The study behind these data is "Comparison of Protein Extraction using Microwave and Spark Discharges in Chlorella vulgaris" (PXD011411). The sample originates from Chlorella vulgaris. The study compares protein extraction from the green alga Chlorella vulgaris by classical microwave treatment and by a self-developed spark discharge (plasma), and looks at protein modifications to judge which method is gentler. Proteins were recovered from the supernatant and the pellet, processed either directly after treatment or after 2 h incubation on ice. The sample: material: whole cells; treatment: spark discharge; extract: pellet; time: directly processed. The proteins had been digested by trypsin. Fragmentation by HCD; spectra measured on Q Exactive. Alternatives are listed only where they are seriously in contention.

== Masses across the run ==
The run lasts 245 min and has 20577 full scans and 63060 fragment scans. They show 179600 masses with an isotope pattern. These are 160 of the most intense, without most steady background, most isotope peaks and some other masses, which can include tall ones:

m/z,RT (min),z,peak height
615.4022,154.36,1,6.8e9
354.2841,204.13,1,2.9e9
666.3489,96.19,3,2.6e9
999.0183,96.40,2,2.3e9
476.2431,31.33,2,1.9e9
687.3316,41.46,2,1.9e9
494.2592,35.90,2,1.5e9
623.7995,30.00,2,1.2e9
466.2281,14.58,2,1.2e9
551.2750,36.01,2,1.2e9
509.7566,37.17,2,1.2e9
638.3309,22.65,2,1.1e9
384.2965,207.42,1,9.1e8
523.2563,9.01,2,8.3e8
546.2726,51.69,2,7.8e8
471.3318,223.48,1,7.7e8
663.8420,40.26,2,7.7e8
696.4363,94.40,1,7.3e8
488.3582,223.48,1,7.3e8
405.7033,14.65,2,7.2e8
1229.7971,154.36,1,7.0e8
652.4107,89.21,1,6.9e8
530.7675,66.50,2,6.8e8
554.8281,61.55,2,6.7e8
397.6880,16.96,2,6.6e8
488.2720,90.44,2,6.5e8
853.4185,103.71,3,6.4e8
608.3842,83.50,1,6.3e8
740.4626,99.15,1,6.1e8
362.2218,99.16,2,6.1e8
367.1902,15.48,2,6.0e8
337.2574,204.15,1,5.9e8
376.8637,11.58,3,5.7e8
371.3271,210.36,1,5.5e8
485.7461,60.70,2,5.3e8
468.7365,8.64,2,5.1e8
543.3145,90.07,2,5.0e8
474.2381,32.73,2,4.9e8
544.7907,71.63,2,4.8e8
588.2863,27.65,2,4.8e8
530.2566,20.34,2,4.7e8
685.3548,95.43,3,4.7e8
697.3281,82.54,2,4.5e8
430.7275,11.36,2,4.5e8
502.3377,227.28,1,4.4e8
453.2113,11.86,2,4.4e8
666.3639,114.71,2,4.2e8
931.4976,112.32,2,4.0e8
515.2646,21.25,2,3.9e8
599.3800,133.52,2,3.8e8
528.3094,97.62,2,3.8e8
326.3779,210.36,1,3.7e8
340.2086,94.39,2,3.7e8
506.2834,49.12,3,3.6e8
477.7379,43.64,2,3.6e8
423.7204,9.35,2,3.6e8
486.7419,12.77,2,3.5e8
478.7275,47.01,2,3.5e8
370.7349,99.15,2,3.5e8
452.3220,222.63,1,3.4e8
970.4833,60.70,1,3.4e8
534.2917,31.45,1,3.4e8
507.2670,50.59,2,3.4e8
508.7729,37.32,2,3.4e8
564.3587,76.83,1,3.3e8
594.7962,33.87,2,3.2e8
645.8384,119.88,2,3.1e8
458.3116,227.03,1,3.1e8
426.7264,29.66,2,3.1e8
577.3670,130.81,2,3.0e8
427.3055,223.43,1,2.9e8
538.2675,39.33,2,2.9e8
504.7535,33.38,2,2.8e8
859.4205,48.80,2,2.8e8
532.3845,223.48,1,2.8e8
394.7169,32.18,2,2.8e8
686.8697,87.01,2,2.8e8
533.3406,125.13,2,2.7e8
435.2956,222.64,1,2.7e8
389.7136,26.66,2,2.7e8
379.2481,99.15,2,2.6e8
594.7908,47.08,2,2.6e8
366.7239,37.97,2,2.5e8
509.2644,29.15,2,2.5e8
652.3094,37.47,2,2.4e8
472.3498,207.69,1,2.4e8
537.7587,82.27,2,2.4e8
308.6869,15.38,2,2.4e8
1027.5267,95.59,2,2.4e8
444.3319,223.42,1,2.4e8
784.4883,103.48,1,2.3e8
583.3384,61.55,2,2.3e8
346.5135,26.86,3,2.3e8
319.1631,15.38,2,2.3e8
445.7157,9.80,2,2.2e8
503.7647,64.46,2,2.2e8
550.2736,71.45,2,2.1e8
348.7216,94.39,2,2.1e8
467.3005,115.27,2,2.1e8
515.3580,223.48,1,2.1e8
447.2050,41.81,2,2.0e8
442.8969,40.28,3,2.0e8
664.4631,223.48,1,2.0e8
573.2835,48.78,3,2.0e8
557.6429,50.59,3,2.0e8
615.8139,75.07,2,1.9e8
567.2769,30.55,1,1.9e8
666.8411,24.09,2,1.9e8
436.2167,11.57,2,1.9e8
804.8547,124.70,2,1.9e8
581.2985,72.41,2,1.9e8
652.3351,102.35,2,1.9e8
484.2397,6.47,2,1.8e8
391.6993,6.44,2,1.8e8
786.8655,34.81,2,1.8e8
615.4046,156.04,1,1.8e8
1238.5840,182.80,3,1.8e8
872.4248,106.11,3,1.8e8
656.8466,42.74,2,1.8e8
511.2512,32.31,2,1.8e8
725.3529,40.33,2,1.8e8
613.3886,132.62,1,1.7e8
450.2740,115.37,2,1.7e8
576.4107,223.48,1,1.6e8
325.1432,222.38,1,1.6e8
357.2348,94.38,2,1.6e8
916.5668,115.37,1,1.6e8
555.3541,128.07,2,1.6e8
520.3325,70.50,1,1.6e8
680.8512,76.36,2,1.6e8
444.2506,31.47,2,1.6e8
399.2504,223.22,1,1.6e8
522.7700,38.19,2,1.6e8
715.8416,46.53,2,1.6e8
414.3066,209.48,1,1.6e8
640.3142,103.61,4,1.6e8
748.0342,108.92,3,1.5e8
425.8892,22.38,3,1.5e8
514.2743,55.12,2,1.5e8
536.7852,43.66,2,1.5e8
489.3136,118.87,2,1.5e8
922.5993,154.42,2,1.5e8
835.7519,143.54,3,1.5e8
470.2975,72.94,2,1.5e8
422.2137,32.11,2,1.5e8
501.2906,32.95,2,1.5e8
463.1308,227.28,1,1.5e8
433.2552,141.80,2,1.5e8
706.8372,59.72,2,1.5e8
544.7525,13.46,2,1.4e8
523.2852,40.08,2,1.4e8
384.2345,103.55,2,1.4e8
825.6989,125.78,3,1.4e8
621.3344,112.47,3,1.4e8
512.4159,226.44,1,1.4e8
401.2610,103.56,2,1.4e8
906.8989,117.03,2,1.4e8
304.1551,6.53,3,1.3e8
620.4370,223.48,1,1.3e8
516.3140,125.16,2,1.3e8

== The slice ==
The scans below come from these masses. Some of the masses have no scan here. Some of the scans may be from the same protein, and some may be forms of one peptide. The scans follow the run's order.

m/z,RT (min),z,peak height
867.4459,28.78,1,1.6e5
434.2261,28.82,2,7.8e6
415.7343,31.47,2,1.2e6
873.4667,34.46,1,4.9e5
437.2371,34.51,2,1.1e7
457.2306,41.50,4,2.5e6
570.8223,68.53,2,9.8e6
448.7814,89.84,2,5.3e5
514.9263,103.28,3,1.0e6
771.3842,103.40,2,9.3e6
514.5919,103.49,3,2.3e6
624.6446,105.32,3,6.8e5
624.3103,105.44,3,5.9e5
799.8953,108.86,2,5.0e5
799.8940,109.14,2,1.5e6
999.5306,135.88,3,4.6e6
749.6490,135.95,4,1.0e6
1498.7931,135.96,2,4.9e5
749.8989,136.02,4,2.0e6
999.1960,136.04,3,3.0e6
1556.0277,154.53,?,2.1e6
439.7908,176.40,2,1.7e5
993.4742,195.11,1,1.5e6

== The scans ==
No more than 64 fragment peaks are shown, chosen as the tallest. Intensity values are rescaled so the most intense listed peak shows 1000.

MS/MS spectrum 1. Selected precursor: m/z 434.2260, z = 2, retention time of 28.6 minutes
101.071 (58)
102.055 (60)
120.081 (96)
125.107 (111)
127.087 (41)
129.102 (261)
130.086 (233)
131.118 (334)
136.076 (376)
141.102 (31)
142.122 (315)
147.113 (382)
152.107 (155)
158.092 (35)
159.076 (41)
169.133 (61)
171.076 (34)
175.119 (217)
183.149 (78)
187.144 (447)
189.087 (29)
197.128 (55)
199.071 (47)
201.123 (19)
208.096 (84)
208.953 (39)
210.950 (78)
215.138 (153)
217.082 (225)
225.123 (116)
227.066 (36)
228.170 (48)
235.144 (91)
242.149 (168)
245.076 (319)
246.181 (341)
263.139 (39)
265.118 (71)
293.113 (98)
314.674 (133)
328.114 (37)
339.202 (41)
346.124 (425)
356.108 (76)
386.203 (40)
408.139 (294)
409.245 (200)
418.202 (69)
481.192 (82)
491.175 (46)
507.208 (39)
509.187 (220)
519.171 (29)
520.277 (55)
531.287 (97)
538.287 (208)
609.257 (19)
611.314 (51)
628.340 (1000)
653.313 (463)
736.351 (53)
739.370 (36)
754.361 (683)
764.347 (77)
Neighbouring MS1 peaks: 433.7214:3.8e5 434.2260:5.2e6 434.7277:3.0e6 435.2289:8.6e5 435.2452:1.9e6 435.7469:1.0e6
Annotated peaks: 147.113 -> y1; 246.181 -> y2; 409.245 -> y3; 538.287 -> y4; 653.313 -> y5; 754.361 -> y6; 215.138 -> b2; 129.102 -> y1-H2O; 130.086 -> y1-NH3; 228.170 -> y2-H2O; 520.277 -> y4-H2O; 736.351 -> y6-H2O; 197.128 -> b2-H2O; 187.144 -> a2; 328.114 -> internal TDE-H2O; 346.124 -> internal TDE; 408.139 -> internal DEY; 507.208 -> internal DEYV; 509.187 -> internal TDEY; 102.055 -> immonium E; 136.076 -> immonium Y
ID: LTDEYVK
How sure: 99%

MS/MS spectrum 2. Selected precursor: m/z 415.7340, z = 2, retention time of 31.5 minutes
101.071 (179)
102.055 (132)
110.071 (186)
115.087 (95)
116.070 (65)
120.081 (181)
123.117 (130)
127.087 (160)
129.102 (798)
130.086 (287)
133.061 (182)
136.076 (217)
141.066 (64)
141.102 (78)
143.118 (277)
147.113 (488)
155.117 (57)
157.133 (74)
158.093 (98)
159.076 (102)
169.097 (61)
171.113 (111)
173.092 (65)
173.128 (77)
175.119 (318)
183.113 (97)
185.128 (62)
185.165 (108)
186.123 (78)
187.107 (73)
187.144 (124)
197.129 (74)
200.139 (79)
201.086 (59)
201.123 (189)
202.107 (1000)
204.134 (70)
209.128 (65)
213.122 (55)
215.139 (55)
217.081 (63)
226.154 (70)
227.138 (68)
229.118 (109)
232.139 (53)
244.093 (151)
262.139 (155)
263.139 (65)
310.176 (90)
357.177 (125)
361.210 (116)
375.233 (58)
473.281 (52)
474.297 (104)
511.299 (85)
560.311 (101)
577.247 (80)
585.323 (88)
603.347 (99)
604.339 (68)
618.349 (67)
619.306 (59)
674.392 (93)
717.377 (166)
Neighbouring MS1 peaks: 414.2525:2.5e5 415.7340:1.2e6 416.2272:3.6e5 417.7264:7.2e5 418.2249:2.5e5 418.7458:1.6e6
Annotated peaks: 147.113 -> y1; 262.139 -> y2; 361.210 -> y3; 474.297 -> y4; 717.377 -> y6; 229.118 -> b2; 357.177 -> b3; 129.102 -> y1-H2O; 130.086 -> y1-NH3; 585.323 -> y5-NH3; 201.123 -> a2; 101.071 -> immonium Q
ID: LDQLVDK
How sure: 95%

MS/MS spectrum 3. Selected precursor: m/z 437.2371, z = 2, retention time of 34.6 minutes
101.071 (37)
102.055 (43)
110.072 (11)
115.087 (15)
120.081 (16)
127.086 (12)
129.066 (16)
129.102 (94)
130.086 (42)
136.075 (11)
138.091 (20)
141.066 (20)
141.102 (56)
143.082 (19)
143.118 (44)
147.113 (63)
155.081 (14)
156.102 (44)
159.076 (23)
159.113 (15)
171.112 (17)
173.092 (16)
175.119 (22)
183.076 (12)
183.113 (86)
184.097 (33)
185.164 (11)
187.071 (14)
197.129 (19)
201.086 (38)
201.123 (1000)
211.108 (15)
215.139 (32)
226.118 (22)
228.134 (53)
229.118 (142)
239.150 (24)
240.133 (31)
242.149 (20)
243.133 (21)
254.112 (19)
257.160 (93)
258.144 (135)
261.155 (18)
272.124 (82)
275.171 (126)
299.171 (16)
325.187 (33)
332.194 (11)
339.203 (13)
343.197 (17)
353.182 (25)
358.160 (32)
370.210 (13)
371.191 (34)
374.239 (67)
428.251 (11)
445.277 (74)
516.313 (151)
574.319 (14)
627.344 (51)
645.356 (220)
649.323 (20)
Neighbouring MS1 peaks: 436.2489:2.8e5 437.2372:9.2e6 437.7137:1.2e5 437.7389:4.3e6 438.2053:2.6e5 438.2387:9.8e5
Annotated peaks: 147.113 -> y1; 275.171 -> y2; 374.239 -> y3; 445.277 -> y4; 516.313 -> y5; 645.356 -> y6; 229.118 -> b2; 358.160 -> b3; 129.102 -> y1-H2O; 130.086 -> y1-NH3; 257.160 -> y2-H2O; 258.144 -> y2-NH3; 428.251 -> y4-NH3; 627.344 -> y6-H2O; 211.108 -> b2-H2O; 201.123 -> a2; 115.087 -> internal AA-CO; 143.082 -> internal AA; 143.118 -> internal AV-CO; 171.112 -> internal AV; 173.092 -> internal EA-CO; 183.076 -> internal EA-H2O; 201.086 -> internal EA; 215.139 -> internal LE-CO; 228.134 -> internal VQ; 242.149 -> internal AAV; 243.133 -> internal LE; 254.112 -> internal EAA-H2O; 272.124 -> internal EAA; 299.171 -> internal AVQ; 370.210 -> internal AAVQ; 371.191 -> internal EAAV; 101.071 -> immonium Q; 102.055 -> immonium E
ID: DLEAAVQK
How sure: 99%

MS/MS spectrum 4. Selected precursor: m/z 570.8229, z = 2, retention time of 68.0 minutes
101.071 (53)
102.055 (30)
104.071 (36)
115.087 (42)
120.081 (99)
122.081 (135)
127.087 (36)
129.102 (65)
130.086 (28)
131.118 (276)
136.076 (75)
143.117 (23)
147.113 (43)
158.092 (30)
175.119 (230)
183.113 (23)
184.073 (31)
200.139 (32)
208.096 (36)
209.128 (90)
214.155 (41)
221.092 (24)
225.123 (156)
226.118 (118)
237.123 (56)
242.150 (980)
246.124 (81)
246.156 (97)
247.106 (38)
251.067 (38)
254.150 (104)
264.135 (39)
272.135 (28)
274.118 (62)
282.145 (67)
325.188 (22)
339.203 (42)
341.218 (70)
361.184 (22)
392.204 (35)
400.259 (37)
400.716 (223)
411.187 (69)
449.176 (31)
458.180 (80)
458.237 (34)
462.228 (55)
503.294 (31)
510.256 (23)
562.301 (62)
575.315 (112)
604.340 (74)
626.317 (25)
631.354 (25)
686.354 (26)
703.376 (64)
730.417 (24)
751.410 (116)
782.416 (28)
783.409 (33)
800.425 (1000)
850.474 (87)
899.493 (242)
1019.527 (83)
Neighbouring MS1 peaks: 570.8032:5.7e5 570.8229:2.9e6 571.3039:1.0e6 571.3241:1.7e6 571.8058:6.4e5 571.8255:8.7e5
Annotated peaks: 175.119 -> y1; 361.184 -> y3; 462.228 -> y4; 575.315 -> y5; 703.376 -> y6; 800.425 -> y7; 400.716 -> y7++; 899.493 -> y8; 242.150 -> b2; 341.218 -> b3; 158.092 -> y1-NH3; 272.135 -> y2-H2O; 782.416 -> y7-H2O; 392.204 -> y7-NH3++; 225.123 -> b2-NH3; 214.155 -> a2; 226.118 -> internal PQ; 325.188 -> internal QVP; 339.203 -> internal PQL; 626.317 -> internal PQLTAD; 101.071 -> immonium Q
ID: LQVPQLTADR
How sure: 99%

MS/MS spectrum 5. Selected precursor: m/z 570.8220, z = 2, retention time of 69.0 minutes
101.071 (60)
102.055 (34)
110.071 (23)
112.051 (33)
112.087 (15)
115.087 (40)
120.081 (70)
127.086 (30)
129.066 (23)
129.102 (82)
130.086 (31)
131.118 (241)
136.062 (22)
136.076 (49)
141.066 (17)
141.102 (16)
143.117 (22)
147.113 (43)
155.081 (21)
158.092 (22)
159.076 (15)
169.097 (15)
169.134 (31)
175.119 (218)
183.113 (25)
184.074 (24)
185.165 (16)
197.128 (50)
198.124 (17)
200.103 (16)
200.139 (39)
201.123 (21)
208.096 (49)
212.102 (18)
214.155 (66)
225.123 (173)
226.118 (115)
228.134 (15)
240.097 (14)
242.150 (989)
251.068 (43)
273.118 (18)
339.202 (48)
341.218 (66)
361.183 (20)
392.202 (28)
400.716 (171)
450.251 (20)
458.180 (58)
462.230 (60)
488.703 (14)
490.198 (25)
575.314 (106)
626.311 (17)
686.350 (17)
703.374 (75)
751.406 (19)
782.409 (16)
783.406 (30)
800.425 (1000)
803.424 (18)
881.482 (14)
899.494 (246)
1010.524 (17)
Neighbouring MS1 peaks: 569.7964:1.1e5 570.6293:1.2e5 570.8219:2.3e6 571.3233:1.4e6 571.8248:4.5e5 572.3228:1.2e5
The same precursor as scan 4. Shared peaks include scan 4's y1, y3, y4, y5, y6, y7, y7++ and y8.
Annotated peaks: 175.119 -> y1; 361.183 -> y3; 462.230 -> y4; 575.314 -> y5; 703.374 -> y6; 800.425 -> y7; 400.716 -> y7++; 899.494 -> y8; 450.251 -> y8++; 242.150 -> b2; 341.218 -> b3; 158.092 -> y1-NH3; 273.118 -> y2-NH3; 686.350 -> y6-NH3; 782.409 -> y7-H2O; 783.406 -> y7-NH3; 392.202 -> y7-NH3++; 881.482 -> y8-H2O; 1010.524 -> y9-NH3; 225.123 -> b2-NH3; 214.155 -> a2; 169.134 -> internal VP-CO; 197.128 -> internal VP; 198.124 -> internal PQ-CO; 200.139 -> internal QV-CO; 226.118 -> internal PQ; 228.134 -> internal QV; 339.202 -> internal PQL; 626.311 -> internal PQLTAD; 101.071 -> immonium Q; 112.087 -> immonium R-NH3
ID: LQVPQLTADR
How sure: 99%

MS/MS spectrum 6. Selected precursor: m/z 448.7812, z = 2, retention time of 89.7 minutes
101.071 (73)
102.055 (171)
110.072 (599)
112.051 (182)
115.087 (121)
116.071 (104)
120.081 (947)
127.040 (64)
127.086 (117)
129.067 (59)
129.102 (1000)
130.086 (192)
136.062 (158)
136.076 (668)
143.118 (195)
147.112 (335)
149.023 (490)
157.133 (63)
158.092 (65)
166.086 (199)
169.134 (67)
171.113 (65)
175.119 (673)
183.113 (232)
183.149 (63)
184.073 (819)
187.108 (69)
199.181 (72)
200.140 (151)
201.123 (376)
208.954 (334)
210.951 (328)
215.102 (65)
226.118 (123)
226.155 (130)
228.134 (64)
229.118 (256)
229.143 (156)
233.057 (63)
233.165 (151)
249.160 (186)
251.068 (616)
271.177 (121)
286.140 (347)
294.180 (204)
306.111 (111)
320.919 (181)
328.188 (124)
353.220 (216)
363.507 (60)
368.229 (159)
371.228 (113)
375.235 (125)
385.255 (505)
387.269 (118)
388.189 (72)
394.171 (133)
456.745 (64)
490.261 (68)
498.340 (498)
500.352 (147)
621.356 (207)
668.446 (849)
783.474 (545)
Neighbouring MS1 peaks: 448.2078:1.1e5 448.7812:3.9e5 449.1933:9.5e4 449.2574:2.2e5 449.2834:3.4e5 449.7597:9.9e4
Annotated peaks: 175.119 -> y1; 385.255 -> y3; 498.340 -> y4; 668.446 -> y6; 783.474 -> y7; 229.118 -> b2; 286.140 -> b3; 158.092 -> y1-NH3; 271.177 -> y2-NH3; 368.229 -> y3-NH3; 201.123 -> a2
ID: LDGLLPLR
How sure: 99%

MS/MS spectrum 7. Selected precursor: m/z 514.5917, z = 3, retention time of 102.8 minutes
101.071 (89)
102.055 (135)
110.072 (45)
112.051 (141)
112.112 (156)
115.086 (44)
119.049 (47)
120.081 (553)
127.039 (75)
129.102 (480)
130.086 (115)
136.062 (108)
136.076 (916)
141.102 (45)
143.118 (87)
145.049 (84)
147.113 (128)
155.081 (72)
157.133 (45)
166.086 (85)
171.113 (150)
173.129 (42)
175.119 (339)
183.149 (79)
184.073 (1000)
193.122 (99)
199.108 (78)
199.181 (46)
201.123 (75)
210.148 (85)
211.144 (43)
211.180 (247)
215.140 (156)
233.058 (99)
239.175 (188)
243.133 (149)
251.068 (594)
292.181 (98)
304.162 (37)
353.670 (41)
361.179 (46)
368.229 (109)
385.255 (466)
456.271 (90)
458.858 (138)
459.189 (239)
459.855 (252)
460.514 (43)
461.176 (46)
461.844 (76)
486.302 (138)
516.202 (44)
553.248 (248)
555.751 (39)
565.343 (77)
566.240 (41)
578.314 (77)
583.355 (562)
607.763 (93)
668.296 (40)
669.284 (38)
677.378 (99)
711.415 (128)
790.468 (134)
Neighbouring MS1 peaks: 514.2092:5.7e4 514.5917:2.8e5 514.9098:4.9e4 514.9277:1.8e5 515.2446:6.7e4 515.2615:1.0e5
Annotated peaks: 175.119 -> y1; 385.255 -> y3; 486.302 -> y4; 583.355 -> y5; 292.181 -> y5++; 711.415 -> y7; 243.133 -> b2; 668.296 -> b5; 368.229 -> y3-NH3; 565.343 -> y5-H2O; 215.140 -> a2; 102.055 -> immonium E; 120.081 -> immonium F; 136.076 -> immonium Y
ID: IEFDYYGAPTPLR
How sure: 99%

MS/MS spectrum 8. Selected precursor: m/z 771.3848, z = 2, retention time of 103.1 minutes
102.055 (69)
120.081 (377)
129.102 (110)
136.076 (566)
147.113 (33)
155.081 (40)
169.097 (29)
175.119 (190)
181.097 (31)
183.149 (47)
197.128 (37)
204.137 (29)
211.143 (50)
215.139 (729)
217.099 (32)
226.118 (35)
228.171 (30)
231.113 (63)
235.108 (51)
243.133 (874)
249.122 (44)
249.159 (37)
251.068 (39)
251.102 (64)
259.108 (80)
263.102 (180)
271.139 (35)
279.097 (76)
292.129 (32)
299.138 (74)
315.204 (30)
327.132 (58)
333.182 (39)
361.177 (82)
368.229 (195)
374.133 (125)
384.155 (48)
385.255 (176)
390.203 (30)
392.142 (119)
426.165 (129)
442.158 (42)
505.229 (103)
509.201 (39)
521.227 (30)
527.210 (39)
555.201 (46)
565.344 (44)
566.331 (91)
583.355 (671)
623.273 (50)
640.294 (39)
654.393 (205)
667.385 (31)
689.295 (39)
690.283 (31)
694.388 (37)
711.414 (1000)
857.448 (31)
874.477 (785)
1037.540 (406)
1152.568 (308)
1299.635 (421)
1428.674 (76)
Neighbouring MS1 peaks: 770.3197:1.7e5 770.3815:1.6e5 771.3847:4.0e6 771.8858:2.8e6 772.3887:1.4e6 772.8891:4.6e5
Same neutral mass as scan 7, at another charge and at about the same time. Shared peaks include that scan's b2, y1, y3, y5 and y7.
Annotated peaks: 175.119 -> y1; 385.255 -> y3; 583.355 -> y5; 654.393 -> y6; 711.414 -> y7; 874.477 -> y8; 1037.540 -> y9; 1152.568 -> y10; 1299.635 -> y11; 1428.674 -> y12; 243.133 -> b2; 390.203 -> b3; 505.229 -> b4; 368.229 -> y3-NH3; 565.344 -> y5-H2O; 566.331 -> y5-NH3; 694.388 -> y7-NH3; 857.448 -> y8-NH3; 215.139 -> a2; 169.097 -> internal AP; 183.149 -> internal PL-CO; 211.143 -> internal PL; 226.118 -> internal GAP; 235.108 -> internal FD-CO; 251.102 -> internal DY-CO; 263.102 -> internal FD; 279.097 -> internal DY; 292.129 -> internal YGA; 299.138 -> internal YY-CO; 327.132 -> internal YY; 374.133 -> internal EFD-H2O; 384.155 -> internal YYG; 392.142 -> internal EFD; 426.165 -> internal FDY; 442.158 -> internal DYY; 102.055 -> immonium E; 120.081 -> immonium F; 136.076 -> immonium Y
ID: IEFDYYGAPTPLR
How sure: 99%

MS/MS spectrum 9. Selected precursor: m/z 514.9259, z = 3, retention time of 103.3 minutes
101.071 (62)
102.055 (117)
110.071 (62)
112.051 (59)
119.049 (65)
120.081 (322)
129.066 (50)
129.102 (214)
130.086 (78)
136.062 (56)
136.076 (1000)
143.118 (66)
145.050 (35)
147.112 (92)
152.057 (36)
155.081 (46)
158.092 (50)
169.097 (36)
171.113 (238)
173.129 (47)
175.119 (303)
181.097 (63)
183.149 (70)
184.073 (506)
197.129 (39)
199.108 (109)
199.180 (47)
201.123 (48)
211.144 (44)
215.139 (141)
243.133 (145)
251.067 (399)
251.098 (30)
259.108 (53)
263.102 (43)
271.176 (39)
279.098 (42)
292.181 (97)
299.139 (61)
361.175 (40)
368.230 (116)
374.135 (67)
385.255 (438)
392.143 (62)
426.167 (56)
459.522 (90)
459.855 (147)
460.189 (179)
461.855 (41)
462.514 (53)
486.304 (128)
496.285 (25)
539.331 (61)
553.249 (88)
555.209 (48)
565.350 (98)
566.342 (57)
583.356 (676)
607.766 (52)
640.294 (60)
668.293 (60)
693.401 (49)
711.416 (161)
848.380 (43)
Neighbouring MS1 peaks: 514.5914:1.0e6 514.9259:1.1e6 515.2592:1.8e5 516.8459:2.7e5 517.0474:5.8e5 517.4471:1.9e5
Annotated peaks: 175.119 -> y1; 385.255 -> y3; 486.304 -> y4; 583.356 -> y5; 292.181 -> y5++; 711.416 -> y7; 243.133 -> b2; 668.293 -> b5; 158.092 -> y1-NH3; 271.176 -> y2-NH3; 368.230 -> y3-NH3; 565.350 -> y5-H2O; 693.401 -> y7-H2O; 215.139 -> a2; 640.294 -> a5; 101.071 -> internal GA-CO; 129.066 -> internal GA; 169.097 -> internal AP; 171.113 -> internal PT-CO; 181.097 -> internal PT-H2O; 183.149 -> internal PL-CO; 199.108 -> internal PT; 211.144 -> internal PL; 263.102 -> internal FD; 279.098 -> internal DY; 374.135 -> internal EFD-H2O; 392.143 -> internal EFD; 426.167 -> internal FDY; 555.209 -> internal EFDY; 102.055 -> immonium E; 120.081 -> immonium F; 136.076 -> immonium Y
ID: IEFDYYGAPTPLR isolated at M+1
How sure: 99%

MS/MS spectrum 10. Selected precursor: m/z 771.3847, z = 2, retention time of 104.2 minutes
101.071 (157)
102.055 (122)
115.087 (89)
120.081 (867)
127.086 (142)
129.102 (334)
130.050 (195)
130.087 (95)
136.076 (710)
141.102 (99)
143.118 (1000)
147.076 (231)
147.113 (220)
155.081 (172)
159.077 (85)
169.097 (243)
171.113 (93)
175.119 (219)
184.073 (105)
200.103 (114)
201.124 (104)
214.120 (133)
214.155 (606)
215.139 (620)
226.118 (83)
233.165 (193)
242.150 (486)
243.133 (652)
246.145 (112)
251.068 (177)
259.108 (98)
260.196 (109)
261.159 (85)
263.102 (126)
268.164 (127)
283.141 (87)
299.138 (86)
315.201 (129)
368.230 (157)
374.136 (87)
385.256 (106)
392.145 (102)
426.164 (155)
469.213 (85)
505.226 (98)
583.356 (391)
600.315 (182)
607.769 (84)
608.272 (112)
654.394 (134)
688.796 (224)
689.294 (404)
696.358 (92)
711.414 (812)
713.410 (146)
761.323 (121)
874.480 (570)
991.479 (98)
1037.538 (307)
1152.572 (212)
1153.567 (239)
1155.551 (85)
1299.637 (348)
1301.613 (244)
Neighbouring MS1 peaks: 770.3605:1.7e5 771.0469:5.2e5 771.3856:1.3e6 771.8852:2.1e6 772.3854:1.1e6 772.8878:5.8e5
The same precursor as scan 8. Shared peaks include that scan's y3, y5, y6, y7, y8, y9, y10 and y11.
Annotated peaks: 175.119 -> y1; 385.256 -> y3; 583.356 -> y5; 654.394 -> y6; 711.414 -> y7; 874.480 -> y8; 1037.538 -> y9; 1152.572 -> y10; 1299.637 -> y11; 243.133 -> b2; 505.226 -> b4; 368.230 -> y3-NH3; 215.139 -> a2; 141.102 -> internal AP-CO; 169.097 -> internal AP; 226.118 -> internal GAP; 263.102 -> internal FD; 374.136 -> internal EFD-H2O; 392.145 -> internal EFD; 426.164 -> internal FDY; 102.055 -> immonium E; 120.081 -> immonium F; 136.076 -> immonium Y; 1153.567 -> y10 M+1
ID: IEFDYYGAPTPLR
How sure: 99%

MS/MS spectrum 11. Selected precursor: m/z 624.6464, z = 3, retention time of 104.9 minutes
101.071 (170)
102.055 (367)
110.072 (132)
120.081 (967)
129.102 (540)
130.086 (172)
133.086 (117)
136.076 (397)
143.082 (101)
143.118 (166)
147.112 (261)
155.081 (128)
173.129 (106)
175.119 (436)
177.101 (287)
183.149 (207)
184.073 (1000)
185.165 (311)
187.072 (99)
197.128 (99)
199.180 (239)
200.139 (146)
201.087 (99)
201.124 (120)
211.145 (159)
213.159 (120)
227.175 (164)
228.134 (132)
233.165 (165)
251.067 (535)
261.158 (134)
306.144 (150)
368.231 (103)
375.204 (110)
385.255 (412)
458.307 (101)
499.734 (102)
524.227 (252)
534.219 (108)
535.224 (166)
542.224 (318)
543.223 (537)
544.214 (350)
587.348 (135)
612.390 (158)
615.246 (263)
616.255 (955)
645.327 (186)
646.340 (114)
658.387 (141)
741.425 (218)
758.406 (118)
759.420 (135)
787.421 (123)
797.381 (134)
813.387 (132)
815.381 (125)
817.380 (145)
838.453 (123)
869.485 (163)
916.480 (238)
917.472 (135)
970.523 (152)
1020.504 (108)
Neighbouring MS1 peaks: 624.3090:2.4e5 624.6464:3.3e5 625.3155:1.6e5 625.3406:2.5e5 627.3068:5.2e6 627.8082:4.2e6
Annotated peaks: 175.119 -> y1; 458.307 -> y4; 587.348 -> y5; 658.387 -> y6; 787.421 -> y7; 916.480 -> y8; 187.072 -> b2; 101.071 -> immonium Q; 102.055 -> immonium E
ID: ADEQAAAAAGVEEAEAIVR isolated at M+1
How sure: 90%

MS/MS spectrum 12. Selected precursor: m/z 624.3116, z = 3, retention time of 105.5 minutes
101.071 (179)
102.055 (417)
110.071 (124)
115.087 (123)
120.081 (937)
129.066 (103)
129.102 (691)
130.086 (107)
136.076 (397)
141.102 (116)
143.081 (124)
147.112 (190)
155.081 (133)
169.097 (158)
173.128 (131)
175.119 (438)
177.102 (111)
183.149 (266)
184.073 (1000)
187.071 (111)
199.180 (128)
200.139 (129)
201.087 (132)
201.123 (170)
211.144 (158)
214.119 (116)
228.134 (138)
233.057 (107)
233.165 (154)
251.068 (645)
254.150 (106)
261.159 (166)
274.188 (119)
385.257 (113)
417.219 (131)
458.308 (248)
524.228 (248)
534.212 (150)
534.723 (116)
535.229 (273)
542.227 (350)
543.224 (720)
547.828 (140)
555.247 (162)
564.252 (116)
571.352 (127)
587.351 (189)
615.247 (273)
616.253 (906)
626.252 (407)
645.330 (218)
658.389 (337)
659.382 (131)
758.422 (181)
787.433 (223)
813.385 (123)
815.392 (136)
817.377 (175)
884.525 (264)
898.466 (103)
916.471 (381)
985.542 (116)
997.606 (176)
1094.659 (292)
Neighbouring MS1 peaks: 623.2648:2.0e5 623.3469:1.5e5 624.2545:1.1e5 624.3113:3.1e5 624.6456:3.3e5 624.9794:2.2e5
Annotated peaks: 175.119 -> y1; 274.188 -> y2; 458.308 -> y4; 587.351 -> y5; 658.389 -> y6; 787.433 -> y7; 916.471 -> y8; 187.071 -> b2; 898.466 -> y8-H2O; 101.071 -> immonium Q; 102.055 -> immonium E
ID: ADEQAAAAAGVEEAEAIVR
How sure: 90%

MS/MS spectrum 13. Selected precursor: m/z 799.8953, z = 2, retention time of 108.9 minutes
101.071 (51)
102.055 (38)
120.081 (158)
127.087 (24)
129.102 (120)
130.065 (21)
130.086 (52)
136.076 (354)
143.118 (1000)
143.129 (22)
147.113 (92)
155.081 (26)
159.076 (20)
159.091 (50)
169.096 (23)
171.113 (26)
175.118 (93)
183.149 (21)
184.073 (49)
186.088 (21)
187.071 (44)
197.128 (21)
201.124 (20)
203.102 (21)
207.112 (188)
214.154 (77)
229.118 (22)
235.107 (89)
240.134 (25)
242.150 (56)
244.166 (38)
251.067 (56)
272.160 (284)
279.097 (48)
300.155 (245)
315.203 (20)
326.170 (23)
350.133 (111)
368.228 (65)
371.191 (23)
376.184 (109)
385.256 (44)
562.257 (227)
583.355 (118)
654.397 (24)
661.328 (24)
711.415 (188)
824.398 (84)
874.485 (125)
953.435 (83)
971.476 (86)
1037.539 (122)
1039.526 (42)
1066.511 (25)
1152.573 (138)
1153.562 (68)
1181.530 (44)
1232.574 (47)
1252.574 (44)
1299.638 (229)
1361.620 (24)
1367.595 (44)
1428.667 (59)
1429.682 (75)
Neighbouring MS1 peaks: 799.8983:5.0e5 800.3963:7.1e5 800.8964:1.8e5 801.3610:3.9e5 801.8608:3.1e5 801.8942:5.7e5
Relative to scan 8, this peptide measures about 57.02 Da heavier. Shared peaks include scan 8's y5, y6, y7, y8, y9, y10, y11 and y12. Shifted by that mass: scan 8's b2 to 300.155, b4 to 562.257.
Annotated peaks: 175.118 -> y1; 385.256 -> y3; 583.355 -> y5; 654.397 -> y6; 711.415 -> y7; 874.485 -> y8; 1037.539 -> y9; 1152.573 -> y10; 1299.638 -> y11; 1428.667 -> y12; 171.113 -> b1; 300.155 -> b2; 562.257 -> b4; 368.228 -> y3-NH3; 143.118 -> a1; 272.160 -> a2; 169.096 -> internal AP; 279.097 -> internal DY; 102.055 -> immonium E; 120.081 -> immonium F; 136.076 -> immonium Y; 1429.682 -> y12 M+1
ID: (cam)-IEFDYYGAPTPLR
How sure: 85%
Runners-up: something else 15%

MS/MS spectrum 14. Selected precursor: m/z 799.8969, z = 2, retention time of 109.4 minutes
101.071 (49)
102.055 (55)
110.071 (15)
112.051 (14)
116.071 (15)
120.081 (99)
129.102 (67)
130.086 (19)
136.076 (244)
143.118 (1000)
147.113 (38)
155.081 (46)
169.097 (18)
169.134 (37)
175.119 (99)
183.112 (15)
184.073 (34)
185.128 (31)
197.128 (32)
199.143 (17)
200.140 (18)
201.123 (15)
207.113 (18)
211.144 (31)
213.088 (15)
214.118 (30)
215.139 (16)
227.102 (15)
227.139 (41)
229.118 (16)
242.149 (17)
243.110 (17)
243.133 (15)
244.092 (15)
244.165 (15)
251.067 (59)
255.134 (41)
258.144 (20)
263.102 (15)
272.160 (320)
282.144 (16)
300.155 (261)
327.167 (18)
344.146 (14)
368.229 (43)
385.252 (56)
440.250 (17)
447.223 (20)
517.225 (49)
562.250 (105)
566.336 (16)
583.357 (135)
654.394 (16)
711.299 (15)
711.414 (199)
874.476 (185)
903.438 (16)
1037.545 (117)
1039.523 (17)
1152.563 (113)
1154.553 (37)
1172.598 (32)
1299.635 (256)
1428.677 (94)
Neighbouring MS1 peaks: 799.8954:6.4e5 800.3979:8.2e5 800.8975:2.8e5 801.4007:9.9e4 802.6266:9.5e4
The same precursor as scan 13. Shared peaks include that scan's y5, y6, y7, y8, y9, y10, y11 and y12.
Annotated peaks: 175.119 -> y1; 385.252 -> y3; 583.357 -> y5; 654.394 -> y6; 711.414 -> y7; 874.476 -> y8; 1037.545 -> y9; 1152.563 -> y10; 1299.635 -> y11; 1428.677 -> y12; 300.155 -> b2; 447.223 -> b3; 562.250 -> b4; 368.229 -> y3-NH3; 282.144 -> b2-H2O; 143.118 -> a1; 272.160 -> a2; 169.097 -> internal AP; 211.144 -> internal PL; 263.102 -> internal FD; 327.167 -> internal GAPT; 102.055 -> immonium E; 120.081 -> immonium F; 136.076 -> immonium Y
ID: (cam)-IEFDYYGAPTPLR
How sure: 85%
Runners-up: something else 15%

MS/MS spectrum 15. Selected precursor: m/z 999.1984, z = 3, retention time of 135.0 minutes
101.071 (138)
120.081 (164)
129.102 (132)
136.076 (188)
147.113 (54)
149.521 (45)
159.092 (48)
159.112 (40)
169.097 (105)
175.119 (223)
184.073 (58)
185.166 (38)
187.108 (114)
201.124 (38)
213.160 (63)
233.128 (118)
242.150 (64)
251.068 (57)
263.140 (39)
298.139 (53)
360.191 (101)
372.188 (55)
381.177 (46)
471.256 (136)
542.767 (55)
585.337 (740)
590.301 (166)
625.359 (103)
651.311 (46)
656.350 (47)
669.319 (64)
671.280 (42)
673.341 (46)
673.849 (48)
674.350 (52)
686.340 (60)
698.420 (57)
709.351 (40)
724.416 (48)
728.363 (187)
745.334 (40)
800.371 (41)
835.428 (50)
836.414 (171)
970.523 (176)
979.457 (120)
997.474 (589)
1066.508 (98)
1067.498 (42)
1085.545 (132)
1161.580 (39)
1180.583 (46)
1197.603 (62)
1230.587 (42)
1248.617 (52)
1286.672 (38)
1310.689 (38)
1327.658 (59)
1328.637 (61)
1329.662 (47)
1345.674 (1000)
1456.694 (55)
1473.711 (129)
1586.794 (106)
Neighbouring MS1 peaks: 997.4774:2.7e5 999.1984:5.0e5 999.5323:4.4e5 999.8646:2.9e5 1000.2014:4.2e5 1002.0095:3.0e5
Annotated peaks: 175.119 -> y1; 585.337 -> y5; 698.420 -> y6; 970.523 -> y9; 1085.545 -> y10; 1248.617 -> y11; 1345.674 -> y12; 673.341 -> y12++; 1473.711 -> y13; 1586.794 -> y14; 187.108 -> b2; 372.188 -> b4; 471.256 -> b5; 686.340 -> b7; 1197.603 -> b12; 1310.689 -> b13; 1230.587 -> y11-H2O; 1327.658 -> y12-H2O; 1328.637 -> y12-NH3; 1456.694 -> y13-NH3; 728.363 -> y13-H2O++; 169.097 -> b2-H2O; 669.319 -> b7-NH3; 1066.508 -> b11-H2O; 1067.498 -> b11-NH3; 1180.583 -> b12-NH3; 159.112 -> a2; 185.166 -> internal LV-CO; 213.160 -> internal LV; 242.150 -> internal IQ; 298.139 -> internal PEA; 101.071 -> immonium Q; 136.076 -> immonium Y; 673.849 -> y12++ M+1; 674.350 -> y12++ M+2
ID: SVANVNTPEATLLVIQPYDNSAIPAIER
How sure: 99%

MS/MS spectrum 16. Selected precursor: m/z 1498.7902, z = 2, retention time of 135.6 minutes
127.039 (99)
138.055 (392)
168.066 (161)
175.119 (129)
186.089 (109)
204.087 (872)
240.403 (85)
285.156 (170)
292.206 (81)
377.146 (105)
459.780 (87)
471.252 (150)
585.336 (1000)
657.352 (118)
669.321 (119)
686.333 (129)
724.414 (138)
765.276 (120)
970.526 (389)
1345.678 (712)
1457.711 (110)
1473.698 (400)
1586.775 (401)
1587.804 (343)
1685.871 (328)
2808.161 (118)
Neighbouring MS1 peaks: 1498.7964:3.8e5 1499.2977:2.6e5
Annotated peaks: 175.119 -> y1; 585.336 -> y5; 970.526 -> y9; 1345.678 -> y12; 1473.698 -> y13; 1685.871 -> y15; 471.252 -> b5; 686.333 -> b7; 669.321 -> b7-NH3; 285.156 -> internal VAN
ID: SVANVNTPEATLLVIQPYDNSAIPAIER isolated at M+1
How sure: 90%

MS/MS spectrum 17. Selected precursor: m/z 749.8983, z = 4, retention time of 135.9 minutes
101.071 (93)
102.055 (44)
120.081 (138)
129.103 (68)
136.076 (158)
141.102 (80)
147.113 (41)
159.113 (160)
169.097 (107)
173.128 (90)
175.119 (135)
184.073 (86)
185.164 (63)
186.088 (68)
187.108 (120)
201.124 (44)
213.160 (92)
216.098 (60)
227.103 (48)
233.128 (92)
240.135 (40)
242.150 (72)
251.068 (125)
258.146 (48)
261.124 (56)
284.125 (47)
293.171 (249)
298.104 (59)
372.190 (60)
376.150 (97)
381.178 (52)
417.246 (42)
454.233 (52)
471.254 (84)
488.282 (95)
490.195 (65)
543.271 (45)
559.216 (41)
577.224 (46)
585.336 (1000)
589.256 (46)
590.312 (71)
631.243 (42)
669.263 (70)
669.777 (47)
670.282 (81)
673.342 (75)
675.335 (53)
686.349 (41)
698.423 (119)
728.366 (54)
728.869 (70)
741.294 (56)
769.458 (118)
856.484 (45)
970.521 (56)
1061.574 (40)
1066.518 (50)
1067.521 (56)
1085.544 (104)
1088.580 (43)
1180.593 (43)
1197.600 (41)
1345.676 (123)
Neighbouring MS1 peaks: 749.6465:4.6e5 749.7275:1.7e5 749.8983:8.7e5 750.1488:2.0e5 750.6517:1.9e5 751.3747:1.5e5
Annotated peaks: 175.119 -> y1; 417.246 -> y3; 488.282 -> y4; 585.336 -> y5; 293.171 -> y5++; 698.423 -> y6; 769.458 -> y7; 856.484 -> y8; 970.521 -> y9; 1085.544 -> y10; 1345.676 -> y12; 673.342 -> y12++; 187.108 -> b2; 258.146 -> b3; 372.190 -> b4; 471.254 -> b5; 686.349 -> b7; 1197.600 -> b12; 728.366 -> y13-H2O++; 728.869 -> y13-NH3++; 169.097 -> b2-H2O; 240.135 -> b3-H2O; 454.233 -> b5-NH3; 1066.518 -> b11-H2O; 1180.593 -> b12-NH3; 159.113 -> a2; 185.164 -> internal LV-CO; 186.088 -> internal AN; 213.160 -> internal LV; 216.098 -> internal NT; 227.103 -> internal PE; 233.128 -> internal PY-CO; 242.150 -> internal IQ; 261.124 -> internal PY; 376.150 -> internal PYD; 490.195 -> internal PYDN; 577.224 -> internal PYDNS; 101.071 -> immonium Q; 102.055 -> immonium E; 136.076 -> immonium Y; 1067.521 -> b11-H2O M+1
ID: SVANVNTPEATLLVIQPYDNSAIPAIER isolated at M+1
How sure: 98%

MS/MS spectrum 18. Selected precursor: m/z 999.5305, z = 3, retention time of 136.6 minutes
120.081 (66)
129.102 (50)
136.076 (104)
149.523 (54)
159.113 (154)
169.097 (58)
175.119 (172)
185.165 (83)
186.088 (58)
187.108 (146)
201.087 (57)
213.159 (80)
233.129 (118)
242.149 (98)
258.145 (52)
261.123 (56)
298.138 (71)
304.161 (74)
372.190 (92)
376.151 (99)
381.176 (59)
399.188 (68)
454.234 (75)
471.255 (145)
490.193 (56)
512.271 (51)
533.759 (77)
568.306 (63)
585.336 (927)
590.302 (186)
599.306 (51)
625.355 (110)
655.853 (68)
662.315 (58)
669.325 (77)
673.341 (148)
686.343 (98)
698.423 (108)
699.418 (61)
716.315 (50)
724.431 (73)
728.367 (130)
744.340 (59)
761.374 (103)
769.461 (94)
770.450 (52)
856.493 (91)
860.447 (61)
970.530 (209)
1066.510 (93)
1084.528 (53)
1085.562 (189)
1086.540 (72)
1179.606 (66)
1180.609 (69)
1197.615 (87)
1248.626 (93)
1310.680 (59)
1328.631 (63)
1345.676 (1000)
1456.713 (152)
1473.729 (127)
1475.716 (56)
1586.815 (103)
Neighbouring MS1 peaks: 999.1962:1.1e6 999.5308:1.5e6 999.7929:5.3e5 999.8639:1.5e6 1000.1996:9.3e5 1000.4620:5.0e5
Annotated peaks: 175.119 -> y1; 304.161 -> y2; 585.336 -> y5; 698.423 -> y6; 769.461 -> y7; 856.493 -> y8; 970.530 -> y9; 1085.562 -> y10; 1248.626 -> y11; 1345.676 -> y12; 673.341 -> y12++; 1473.729 -> y13; 1586.815 -> y14; 187.108 -> b2; 258.145 -> b3; 372.190 -> b4; 471.255 -> b5; 686.343 -> b7; 1084.528 -> b11; 1197.615 -> b12; 1310.680 -> b13; 568.306 -> y5-NH3; 1328.631 -> y12-NH3; 1456.713 -> y13-NH3; 728.367 -> y13-H2O++; 169.097 -> b2-H2O; 454.234 -> b5-NH3; 669.325 -> b7-NH3; 1066.510 -> b11-H2O; 1179.606 -> b12-H2O; 159.113 -> a2; 185.165 -> internal LV-CO; 186.088 -> internal AN; 201.087 -> internal EA; 213.159 -> internal LV; 233.129 -> internal PY-CO; 242.149 -> internal IQ; 261.123 -> internal PY; 298.138 -> internal PEA; 376.151 -> internal PYD; 399.188 -> internal TPEA; 490.193 -> internal PYDN; 512.271 -> internal PEATL; 625.355 -> internal PEATLL; 136.076 -> immonium Y; 1180.609 -> b12-H2O M+1
ID: SVANVNTPEATLLVIQPYDNSAIPAIER isolated at M+1
How sure: 99%

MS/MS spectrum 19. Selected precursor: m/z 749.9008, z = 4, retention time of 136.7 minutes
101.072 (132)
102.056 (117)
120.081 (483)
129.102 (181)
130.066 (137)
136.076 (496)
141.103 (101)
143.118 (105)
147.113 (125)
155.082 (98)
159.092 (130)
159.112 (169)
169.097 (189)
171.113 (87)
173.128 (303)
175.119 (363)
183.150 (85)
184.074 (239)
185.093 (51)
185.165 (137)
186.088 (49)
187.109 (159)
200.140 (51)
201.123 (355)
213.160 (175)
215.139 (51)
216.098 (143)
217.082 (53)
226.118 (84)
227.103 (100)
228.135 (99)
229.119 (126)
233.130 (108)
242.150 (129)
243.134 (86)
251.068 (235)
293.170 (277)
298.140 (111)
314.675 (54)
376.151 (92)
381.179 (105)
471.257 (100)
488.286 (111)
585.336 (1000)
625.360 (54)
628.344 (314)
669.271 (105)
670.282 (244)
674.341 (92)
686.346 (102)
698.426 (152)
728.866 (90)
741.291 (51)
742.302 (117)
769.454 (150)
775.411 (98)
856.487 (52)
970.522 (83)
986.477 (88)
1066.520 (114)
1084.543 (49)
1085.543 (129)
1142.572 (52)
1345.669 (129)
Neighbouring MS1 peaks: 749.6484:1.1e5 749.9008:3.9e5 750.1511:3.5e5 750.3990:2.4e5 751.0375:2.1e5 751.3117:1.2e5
Annotated peaks: 175.119 -> y1; 488.286 -> y4; 585.336 -> y5; 293.170 -> y5++; 698.426 -> y6; 769.454 -> y7; 856.487 -> y8; 970.522 -> y9; 1085.543 -> y10; 1345.669 -> y12; 187.109 -> b2; 471.257 -> b5; 686.346 -> b7; 1084.543 -> b11; 728.866 -> y13-NH3++; 169.097 -> b2-H2O; 1066.520 -> b11-H2O; 159.112 -> a2; 298.140 -> internal PEA; 376.151 -> internal PYD; 625.360 -> internal PEATLL; 101.072 -> immonium Q; 102.056 -> immonium E; 136.076 -> immonium Y
ID: SVANVNTPEATLLVIQPYDNSAIPAIER isolated at M+1
How sure: 90%

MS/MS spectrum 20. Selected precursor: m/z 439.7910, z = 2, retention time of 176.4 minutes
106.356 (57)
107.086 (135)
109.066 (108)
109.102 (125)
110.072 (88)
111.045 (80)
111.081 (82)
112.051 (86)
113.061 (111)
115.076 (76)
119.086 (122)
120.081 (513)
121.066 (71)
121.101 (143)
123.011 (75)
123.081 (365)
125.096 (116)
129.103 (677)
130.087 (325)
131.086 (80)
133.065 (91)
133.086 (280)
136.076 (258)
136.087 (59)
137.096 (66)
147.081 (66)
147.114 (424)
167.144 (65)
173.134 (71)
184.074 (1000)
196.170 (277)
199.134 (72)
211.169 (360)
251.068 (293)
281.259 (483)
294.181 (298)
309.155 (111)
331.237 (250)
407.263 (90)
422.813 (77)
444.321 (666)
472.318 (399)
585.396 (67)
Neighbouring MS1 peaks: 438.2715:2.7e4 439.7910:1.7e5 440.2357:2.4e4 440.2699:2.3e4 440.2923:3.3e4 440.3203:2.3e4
Annotated peaks: no assignments
ID: unidentified

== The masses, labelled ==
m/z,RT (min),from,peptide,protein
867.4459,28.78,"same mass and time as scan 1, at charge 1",LTDEYVK,"Ribosome-recycling factor, chloroplastic (A0A9D4TM65)"
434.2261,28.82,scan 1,LTDEYVK,"Ribosome-recycling factor, chloroplastic (A0A9D4TM65)"
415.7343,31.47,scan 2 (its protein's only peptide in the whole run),LDQLVDK,Uncharacterized protein (A0A9D4YUB1) (rests on one peptide)
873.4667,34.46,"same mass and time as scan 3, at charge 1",DLEAAVQK,"Ribosome-recycling factor, chloroplastic (A0A9D4TM65)"
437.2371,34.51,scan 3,DLEAAVQK,"Ribosome-recycling factor, chloroplastic (A0A9D4TM65)"
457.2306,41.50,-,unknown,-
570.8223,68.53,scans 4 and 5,LQVPQLTADR,"Ribosome-recycling factor, chloroplastic (A0A9D4TM65)"
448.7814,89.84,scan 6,LDGLLPLR,Uncharacterized protein (A0A9D4U1R7)
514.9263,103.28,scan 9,IEFDYYGAPTPLR isolated at M+1,"Ribosome-recycling factor, chloroplastic (A0A9D4TM65)"
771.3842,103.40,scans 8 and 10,IEFDYYGAPTPLR,"Ribosome-recycling factor, chloroplastic (A0A9D4TM65)"
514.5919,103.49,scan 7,IEFDYYGAPTPLR,"Ribosome-recycling factor, chloroplastic (A0A9D4TM65)"
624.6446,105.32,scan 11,ADEQAAAAAGVEEAEAIVR isolated at M+1,Uncharacterized protein (A0A9D4U1R7)
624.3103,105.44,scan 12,ADEQAAAAAGVEEAEAIVR,Uncharacterized protein (A0A9D4U1R7)
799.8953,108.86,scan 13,(cam)-IEFDYYGAPTPLR,"Ribosome-recycling factor, chloroplastic (A0A9D4TM65)"
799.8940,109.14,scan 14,(cam)-IEFDYYGAPTPLR,"Ribosome-recycling factor, chloroplastic (A0A9D4TM65)"
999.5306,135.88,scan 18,SVANVNTPEATLLVIQPYDNSAIPAIER isolated at M+1,"Ribosome-recycling factor, chloroplastic (A0A9D4TM65)"
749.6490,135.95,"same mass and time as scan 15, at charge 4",SVANVNTPEATLLVIQPYDNSAIPAIER,"Ribosome-recycling factor, chloroplastic (A0A9D4TM65)"
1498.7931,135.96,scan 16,SVANVNTPEATLLVIQPYDNSAIPAIER isolated at M+1,"Ribosome-recycling factor, chloroplastic (A0A9D4TM65)"
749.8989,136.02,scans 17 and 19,SVANVNTPEATLLVIQPYDNSAIPAIER isolated at M+1,"Ribosome-recycling factor, chloroplastic (A0A9D4TM65)"
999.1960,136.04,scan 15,SVANVNTPEATLLVIQPYDNSAIPAIER,"Ribosome-recycling factor, chloroplastic (A0A9D4TM65)"
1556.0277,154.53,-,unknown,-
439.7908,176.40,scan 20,unknown,-
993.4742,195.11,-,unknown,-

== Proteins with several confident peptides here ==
- Scans 1, 3, 4, 5, 7, 8, 9, 10, 13, 14, 15, 16, 17, 18 and 19: 5 peptides of Ribosome-recycling factor, chloroplastic (D9Q98_005499, A0A9D4TM65). These scans cover residues 106-146, 166-175 and 221-235 of its 251 residues.
- Scans 6, 11 and 12: 2 peptides of Uncharacterized protein (D9Q98_001390, A0A9D4U1R7). These scans cover residues 647-654 and 806-824 of its 890 residues.